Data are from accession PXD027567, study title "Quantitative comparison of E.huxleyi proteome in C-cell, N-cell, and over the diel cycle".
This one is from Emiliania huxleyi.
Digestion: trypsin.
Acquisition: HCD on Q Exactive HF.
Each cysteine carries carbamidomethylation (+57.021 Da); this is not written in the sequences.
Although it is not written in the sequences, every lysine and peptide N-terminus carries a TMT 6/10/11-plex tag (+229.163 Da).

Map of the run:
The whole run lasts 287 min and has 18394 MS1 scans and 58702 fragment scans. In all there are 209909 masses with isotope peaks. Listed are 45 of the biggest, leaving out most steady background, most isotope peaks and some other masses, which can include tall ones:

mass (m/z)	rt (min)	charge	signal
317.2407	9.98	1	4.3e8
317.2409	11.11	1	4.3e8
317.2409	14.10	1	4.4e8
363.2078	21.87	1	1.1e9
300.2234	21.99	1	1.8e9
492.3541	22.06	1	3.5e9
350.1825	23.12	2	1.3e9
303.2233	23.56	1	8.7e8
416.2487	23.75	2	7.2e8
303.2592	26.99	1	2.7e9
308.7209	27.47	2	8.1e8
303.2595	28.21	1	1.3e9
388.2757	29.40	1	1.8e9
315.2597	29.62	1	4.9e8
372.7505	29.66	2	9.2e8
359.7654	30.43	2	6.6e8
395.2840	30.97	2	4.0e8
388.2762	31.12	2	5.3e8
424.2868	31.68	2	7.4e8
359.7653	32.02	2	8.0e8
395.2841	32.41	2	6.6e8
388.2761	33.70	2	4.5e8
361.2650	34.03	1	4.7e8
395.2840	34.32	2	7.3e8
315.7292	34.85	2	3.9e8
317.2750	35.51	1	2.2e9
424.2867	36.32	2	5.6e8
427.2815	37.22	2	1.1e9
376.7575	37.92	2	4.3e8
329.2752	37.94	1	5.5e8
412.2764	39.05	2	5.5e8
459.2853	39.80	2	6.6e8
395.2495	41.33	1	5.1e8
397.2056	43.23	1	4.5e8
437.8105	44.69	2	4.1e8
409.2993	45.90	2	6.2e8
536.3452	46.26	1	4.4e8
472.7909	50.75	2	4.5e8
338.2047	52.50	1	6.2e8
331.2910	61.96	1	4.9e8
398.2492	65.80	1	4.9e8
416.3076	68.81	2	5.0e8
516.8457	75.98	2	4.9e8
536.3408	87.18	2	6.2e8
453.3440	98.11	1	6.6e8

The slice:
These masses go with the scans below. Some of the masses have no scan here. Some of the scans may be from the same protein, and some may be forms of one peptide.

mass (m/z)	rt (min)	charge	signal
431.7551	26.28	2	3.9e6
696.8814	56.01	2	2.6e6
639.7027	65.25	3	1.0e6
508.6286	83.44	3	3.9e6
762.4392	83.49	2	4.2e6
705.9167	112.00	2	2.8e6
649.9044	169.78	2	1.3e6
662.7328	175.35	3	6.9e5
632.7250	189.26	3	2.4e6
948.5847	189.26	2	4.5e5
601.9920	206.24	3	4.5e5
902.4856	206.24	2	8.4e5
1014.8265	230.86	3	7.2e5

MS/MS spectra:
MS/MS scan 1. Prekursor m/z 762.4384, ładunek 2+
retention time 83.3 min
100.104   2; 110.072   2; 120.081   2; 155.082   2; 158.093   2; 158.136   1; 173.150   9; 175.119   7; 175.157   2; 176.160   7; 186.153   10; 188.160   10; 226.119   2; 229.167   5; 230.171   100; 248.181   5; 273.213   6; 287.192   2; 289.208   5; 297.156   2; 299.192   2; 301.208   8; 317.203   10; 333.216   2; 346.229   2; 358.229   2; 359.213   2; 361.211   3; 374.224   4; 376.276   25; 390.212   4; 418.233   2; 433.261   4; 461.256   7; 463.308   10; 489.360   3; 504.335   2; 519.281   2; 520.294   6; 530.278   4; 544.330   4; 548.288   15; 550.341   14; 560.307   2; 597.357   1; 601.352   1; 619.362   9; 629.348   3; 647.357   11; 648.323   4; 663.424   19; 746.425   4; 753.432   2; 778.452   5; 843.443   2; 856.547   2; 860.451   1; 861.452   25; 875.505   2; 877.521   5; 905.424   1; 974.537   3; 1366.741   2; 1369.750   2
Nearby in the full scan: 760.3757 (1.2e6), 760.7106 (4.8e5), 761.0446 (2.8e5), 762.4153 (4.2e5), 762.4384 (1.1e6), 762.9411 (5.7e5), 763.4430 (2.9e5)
Candidate: SGSSVVDISSK
Confidence: almost certain
Labelled peaks:
* 376.276 = y1+
* 463.308 = y2+
* 550.341 = y3+
* 663.424 = y4+
* 778.452 = y5+
* 877.521 = y6+
* 317.203 = b1+
* 374.224 = b2+
* 461.256 = b3+
* 548.288 = b4+
* 647.357 = b5+
* 746.425 = b6+
* 861.452 = b7+
* 974.537 = b8+
* 530.278 = b4-H2O+
* 629.348 = b5-H2O+
* 843.443 = b7-H2O+
* 289.208 = a1+
* 346.229 = a2+
* 433.261 = a3+
* 520.294 = a4+
* 619.362 = a5+
* 753.432 = prec-H2O++
* 230.171 = whole tag

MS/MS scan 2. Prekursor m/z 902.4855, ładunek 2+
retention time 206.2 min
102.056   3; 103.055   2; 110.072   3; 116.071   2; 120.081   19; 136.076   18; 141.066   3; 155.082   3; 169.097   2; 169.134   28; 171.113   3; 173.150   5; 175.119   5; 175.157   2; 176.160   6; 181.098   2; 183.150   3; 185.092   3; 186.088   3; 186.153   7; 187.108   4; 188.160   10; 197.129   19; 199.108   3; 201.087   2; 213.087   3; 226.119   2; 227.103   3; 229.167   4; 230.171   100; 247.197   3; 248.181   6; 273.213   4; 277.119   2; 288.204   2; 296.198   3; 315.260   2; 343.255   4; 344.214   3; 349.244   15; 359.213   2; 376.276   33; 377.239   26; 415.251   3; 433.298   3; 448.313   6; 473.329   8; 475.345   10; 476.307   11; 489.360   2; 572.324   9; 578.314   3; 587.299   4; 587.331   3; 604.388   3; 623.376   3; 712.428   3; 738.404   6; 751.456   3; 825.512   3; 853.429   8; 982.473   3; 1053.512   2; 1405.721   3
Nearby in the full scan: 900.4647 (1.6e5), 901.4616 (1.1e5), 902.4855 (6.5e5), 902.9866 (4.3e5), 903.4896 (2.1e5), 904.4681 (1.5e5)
Candidate: FVFDDEAFEVK
Confidence: almost certain
Labelled peaks:
* 376.276 = y1+
* 475.345 = y2+
* 604.388 = y3+
* 751.456 = y4+
* 377.239 = b1+
* 476.307 = b2+
* 623.376 = b3+
* 738.404 = b4+
* 853.429 = b5+
* 982.473 = b6+
* 1053.512 = b7+
* 349.244 = a1+
* 448.313 = a2+
* 102.056 = imm(E)
* 120.081 = imm(F)
* 230.171 = whole tag

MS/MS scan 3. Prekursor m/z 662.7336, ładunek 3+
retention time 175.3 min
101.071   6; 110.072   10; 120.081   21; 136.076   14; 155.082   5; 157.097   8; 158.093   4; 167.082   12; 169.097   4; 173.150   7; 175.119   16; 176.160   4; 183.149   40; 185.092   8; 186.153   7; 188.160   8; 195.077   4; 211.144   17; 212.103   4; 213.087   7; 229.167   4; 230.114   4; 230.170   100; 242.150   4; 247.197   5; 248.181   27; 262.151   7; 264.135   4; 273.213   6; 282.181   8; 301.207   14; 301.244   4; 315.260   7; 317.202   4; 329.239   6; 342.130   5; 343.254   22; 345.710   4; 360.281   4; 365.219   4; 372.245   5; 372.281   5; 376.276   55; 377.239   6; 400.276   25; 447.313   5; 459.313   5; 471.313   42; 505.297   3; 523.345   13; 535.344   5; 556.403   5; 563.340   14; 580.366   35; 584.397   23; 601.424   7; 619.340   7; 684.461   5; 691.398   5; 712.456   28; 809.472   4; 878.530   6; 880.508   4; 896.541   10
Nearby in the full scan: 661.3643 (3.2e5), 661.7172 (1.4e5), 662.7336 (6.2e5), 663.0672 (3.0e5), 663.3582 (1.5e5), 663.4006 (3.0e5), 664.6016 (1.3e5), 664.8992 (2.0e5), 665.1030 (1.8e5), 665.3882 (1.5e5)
Candidate: LQLQPSPIATQGFK
Confidence: almost certain
Labelled peaks:
* 376.276 = y1+
* 523.345 = y2+
* 580.366 = y3+
* 809.472 = y5+
* 880.508 = y6+
* 343.254 = b1+
* 471.313 = b2+
* 584.397 = b3+
* 712.456 = b4+
* 896.541 = b6+
* 563.340 = y3-NH3+
* 691.398 = y4-NH3+
* 878.530 = b6-H2O+
* 315.260 = a1+
* 556.403 = a3+
* 684.461 = a4+
* 282.181 = int(PIA)
* 101.071 = imm(Q)
* 120.081 = imm(F)
* 230.170 = whole tag

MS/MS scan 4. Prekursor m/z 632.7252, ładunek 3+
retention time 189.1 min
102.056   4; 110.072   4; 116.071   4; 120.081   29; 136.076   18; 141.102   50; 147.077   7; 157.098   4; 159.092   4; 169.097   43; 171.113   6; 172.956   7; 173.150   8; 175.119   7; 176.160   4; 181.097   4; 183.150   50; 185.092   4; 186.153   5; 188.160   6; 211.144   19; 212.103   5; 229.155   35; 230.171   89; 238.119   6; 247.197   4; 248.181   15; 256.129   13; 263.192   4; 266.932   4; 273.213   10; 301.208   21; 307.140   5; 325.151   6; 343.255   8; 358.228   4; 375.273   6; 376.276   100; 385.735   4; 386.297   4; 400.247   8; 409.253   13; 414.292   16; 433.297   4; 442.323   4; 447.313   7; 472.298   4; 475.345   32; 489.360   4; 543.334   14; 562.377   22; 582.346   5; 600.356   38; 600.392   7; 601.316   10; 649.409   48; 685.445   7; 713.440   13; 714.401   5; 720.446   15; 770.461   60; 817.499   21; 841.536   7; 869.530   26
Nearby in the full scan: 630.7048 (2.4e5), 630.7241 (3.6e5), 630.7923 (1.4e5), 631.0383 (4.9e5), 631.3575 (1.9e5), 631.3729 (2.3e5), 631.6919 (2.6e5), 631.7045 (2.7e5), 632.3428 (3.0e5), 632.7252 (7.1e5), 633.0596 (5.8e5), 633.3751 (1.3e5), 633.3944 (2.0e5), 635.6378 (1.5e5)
Candidate: ALEGLGVPLPASSVK
Confidence: almost certain
Labelled peaks:
* 376.276 = y1+
* 475.345 = y2+
* 562.377 = y3+
* 649.409 = y4+
* 720.446 = y5+
* 817.499 = y6+
* 409.253 = y6++
* 301.208 = b1+
* 414.292 = b2+
* 543.334 = b3+
* 600.356 = b4+
* 713.440 = b5+
* 770.461 = b6+
* 869.530 = b7+
* 400.247 = y6-H2O++
* 582.346 = b4-H2O+
* 273.213 = a1+
* 386.297 = a2+
* 685.445 = a5+
* 841.536 = a7+
* 141.102 = int(PA-CO)
* 157.098 = int(GV)
* 169.097 = int(PA)
* 171.113 = int(GL)
* 183.150 = int(PL-CO)
* 211.144 = int(PL)
* 238.119 = int(PAS-H2O)
* 256.129 = int(PAS)
* 102.056 = imm(E)
* 230.171 = whole tag

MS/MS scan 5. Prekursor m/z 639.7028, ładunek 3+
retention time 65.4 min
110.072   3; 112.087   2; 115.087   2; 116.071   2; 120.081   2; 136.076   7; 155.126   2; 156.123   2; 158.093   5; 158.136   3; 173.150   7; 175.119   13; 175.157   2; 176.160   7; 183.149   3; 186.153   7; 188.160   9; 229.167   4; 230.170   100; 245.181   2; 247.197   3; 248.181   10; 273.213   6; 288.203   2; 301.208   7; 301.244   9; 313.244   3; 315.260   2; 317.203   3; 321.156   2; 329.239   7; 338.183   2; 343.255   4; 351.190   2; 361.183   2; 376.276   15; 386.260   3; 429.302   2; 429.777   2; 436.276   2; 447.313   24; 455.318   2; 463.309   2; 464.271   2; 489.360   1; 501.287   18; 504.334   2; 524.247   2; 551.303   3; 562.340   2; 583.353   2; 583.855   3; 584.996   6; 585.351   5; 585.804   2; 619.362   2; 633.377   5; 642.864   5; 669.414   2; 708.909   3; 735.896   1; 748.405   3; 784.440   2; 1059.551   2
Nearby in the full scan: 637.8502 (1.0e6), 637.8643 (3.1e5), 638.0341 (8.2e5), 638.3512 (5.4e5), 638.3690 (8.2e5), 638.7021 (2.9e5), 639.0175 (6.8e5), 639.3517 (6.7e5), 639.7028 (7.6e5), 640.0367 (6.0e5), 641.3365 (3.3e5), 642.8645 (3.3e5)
Candidate: VGDKPVDDADAK
Confidence: almost certain
Labelled peaks:
* 376.276 = y1+
* 447.313 = y2+
* 562.340 = y3+
* 633.377 = y4+
* 748.405 = y5+
* 1059.551 = y8+
* 708.909 = y9++
* 329.239 = b1+
* 386.260 = b2+
* 501.287 = b3+
* 429.777 = b4++
* 585.351 = b7++
* 642.864 = b8++
* 735.896 = b10++
* 429.302 = y2-H2O+
* 301.244 = a1+
* 669.414 = int(DKPV)
* 230.170 = whole tag

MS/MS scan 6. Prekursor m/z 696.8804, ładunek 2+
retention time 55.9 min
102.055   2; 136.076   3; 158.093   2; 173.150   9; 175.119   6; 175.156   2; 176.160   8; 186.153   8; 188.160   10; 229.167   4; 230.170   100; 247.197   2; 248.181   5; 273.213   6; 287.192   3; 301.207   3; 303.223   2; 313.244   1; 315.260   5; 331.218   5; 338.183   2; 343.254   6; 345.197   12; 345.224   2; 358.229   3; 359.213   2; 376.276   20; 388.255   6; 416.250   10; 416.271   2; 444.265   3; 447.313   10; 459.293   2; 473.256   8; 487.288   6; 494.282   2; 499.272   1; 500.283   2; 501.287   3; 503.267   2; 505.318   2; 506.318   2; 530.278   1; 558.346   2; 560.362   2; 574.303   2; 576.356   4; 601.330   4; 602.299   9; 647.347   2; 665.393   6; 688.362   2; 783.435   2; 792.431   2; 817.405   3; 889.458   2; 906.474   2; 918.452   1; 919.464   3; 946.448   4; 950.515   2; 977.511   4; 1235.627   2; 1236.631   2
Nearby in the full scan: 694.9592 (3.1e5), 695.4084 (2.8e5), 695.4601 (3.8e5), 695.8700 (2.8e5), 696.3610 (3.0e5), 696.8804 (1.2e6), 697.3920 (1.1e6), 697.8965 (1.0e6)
Candidate: WANSEEAK
Confidence: almost certain
Labelled peaks:
* 376.276 = y1+
* 447.313 = y2+
* 576.356 = y3+
* 792.431 = y5+
* 906.474 = y6+
* 977.511 = y7+
* 416.250 = b1+
* 487.288 = b2+
* 601.330 = b3+
* 688.362 = b4+
* 817.405 = b5+
* 946.448 = b6+
* 558.346 = y3-H2O+
* 388.255 = a1+
* 459.293 = a2+
* 918.452 = a6+
* 102.055 = imm(E)
* 230.170 = whole tag

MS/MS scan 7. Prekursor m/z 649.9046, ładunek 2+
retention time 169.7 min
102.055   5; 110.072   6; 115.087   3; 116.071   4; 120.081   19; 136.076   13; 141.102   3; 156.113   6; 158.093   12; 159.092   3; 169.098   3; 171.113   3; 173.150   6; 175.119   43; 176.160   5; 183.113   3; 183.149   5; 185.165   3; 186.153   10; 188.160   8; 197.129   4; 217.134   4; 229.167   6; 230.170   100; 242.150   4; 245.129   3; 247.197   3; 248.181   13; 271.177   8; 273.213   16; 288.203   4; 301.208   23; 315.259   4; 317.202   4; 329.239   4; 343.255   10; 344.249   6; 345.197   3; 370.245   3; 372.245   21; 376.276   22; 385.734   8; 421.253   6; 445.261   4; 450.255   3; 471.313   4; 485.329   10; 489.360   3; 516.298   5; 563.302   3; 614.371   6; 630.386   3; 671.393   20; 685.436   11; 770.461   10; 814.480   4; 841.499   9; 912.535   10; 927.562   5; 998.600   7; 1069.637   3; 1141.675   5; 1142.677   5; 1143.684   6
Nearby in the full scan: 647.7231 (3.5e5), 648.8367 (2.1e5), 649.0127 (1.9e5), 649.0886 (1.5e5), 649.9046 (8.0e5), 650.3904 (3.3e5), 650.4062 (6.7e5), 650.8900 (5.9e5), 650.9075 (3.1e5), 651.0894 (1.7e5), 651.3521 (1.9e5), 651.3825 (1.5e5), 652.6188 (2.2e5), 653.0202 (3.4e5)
Candidate: AALEGVAAVLR
Confidence: almost certain
Labelled peaks:
* 175.119 = y1+
* 288.203 = y2+
* 685.436 = y7+
* 814.480 = y8+
* 927.562 = y9+
* 998.600 = y10+
* 301.208 = b1+
* 372.245 = b2+
* 485.329 = b3+
* 614.371 = b4+
* 671.393 = b5+
* 770.461 = b6+
* 841.499 = b7+
* 912.535 = b8+
* 158.093 = y1-NH3+
* 271.177 = y2-NH3+
* 370.245 = y3-NH3+
* 273.213 = a1+
* 344.249 = a2+
* 242.150 = int(VAA)
* 102.055 = imm(E)
* 230.170 = whole tag

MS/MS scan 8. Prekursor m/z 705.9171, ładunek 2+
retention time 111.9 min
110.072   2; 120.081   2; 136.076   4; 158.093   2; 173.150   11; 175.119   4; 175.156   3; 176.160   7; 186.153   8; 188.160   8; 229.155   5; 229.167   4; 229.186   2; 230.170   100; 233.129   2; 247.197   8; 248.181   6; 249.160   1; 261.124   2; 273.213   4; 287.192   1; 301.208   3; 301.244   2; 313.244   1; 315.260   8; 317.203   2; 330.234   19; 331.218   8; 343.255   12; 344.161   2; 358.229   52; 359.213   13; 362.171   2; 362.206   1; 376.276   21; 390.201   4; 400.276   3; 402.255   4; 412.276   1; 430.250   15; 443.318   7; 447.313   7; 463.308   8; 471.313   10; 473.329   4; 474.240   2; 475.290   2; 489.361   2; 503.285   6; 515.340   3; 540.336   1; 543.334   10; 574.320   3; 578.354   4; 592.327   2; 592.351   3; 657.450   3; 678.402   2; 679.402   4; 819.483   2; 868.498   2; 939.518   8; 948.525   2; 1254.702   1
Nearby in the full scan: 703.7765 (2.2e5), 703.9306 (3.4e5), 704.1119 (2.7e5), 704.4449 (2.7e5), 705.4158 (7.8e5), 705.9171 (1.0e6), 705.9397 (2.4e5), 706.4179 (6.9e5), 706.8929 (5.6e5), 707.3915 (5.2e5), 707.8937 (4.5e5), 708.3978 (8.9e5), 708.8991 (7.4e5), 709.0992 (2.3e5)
Candidate: EALYLESK
Confidence: almost certain
Labelled peaks:
* 376.276 = y1+
* 463.308 = y2+
* 592.351 = y3+
* 868.498 = y5+
* 359.213 = b1+
* 430.250 = b2+
* 543.334 = b3+
* 819.483 = b5+
* 948.525 = b6+
* 331.218 = a1+
* 402.255 = a2+
* 515.340 = a3+
* 136.076 = imm(Y)
* 230.170 = whole tag

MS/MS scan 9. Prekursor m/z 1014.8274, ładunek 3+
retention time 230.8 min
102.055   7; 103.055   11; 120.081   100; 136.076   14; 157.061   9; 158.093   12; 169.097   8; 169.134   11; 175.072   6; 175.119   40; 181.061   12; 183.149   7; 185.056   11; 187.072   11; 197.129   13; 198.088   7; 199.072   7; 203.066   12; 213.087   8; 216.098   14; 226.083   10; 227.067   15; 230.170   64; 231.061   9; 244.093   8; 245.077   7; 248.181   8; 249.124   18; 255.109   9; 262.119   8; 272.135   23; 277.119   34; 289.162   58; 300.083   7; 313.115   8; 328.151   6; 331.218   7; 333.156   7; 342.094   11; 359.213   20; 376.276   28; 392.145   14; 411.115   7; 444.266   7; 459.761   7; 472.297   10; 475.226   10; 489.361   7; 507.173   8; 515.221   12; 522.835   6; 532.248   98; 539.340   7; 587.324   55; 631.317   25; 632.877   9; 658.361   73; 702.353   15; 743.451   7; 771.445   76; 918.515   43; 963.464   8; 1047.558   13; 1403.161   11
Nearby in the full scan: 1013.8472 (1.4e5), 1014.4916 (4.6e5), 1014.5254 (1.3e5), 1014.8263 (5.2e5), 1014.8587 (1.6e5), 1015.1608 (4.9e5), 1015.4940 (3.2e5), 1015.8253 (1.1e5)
Candidate: EIDALFEDDSQLISSGENFAVGGENR picked at isotope +1
Confidence: almost certain
Labelled peaks:
* 175.119 = y1+
* 289.162 = y2+
* 475.226 = y4+
* 532.248 = y5+
* 631.317 = y6+
* 702.353 = y7+
* 963.464 = y9+
* 359.213 = b1+
* 472.297 = b2+
* 587.324 = b3+
* 658.361 = b4+
* 771.445 = b5+
* 918.515 = b6+
* 1047.558 = b7+
* 158.093 = y1-NH3+
* 272.135 = y2-NH3+
* 515.221 = y5-NH3+
* 331.218 = a1+
* 743.451 = a5+
* 157.061 = int(SS-H2O)
* 175.072 = int(SS)
* 185.056 = int(DS-H2O)
* 187.072 = int(DA)
* 198.088 = int(SQ-H2O)
* 203.066 = int(DS)
* 216.098 = int(SQ)
* 226.083 = int(EN-H2O)
* 227.067 = int(ED-H2O)
* 231.061 = int(DD)
* 244.093 = int(EN)
* 245.077 = int(ED)
* 249.124 = int(FE-CO)
* 262.119 = int(NF)
* 277.119 = int(FE)
* 333.156 = int(NFA)
* 392.145 = int(FED)
* 507.173 = int(FEDD)
* 102.055 = imm(E)
* 120.081 = imm(F)
* 230.170 = whole tag

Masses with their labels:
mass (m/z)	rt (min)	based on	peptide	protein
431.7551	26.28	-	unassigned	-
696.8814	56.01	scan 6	WANSEEAK	Uncharacterized protein (R1DC45)
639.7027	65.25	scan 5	VGDKPVDDADAK	Uncharacterized protein (R1DGJ0)
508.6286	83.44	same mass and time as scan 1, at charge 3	SGSSVVDISSK	Thioredoxin domain-containing protein (A0A7S3S0W1)
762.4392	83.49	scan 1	SGSSVVDISSK	Thioredoxin domain-containing protein (A0A7S3S0W1)
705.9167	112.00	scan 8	EALYLESK	Uncharacterized protein (R1DGJ0)
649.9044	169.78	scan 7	AALEGVAAVLR	Putative aminotransferase (R1FYN3)
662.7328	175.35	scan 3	LQLQPSPIATQGFK	Putative aminotransferase (R1FYN3)
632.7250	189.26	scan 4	ALEGLGVPLPASSVK	Uncharacterized protein (R1DGJ0)
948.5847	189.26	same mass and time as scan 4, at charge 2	ALEGLGVPLPASSVK	Uncharacterized protein (R1DGJ0)
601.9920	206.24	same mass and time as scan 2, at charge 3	FVFDDEAFEVK	Uncharacterized protein (R1DC45)
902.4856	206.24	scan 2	FVFDDEAFEVK	Uncharacterized protein (R1DC45)
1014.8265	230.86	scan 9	EIDALFEDDSQLISSGENFAVGGENR picked at isotope +1	Uncharacterized protein (R1DC45)

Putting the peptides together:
- Scans 2, 6 and 9: 3 peptides of Uncharacterized protein (EMIHUDRAFT_112318, R1DC45). These scans cover residues 105-115, 118-143 and 192-199 of its 228 residues.
- Scans 3 and 7: 2 peptides of Putative aminotransferase (EMIHUDRAFT_454633, R1FYN3). These scans cover residues 528-541 and 774-784 of its 990 residues.
- Scans 4, 5 and 8: 3 peptides of Uncharacterized protein (EMIHUDRAFT_363397, R1DGJ0). These scans cover residues 4-15, 220-227 and 261-275 of its 313 residues.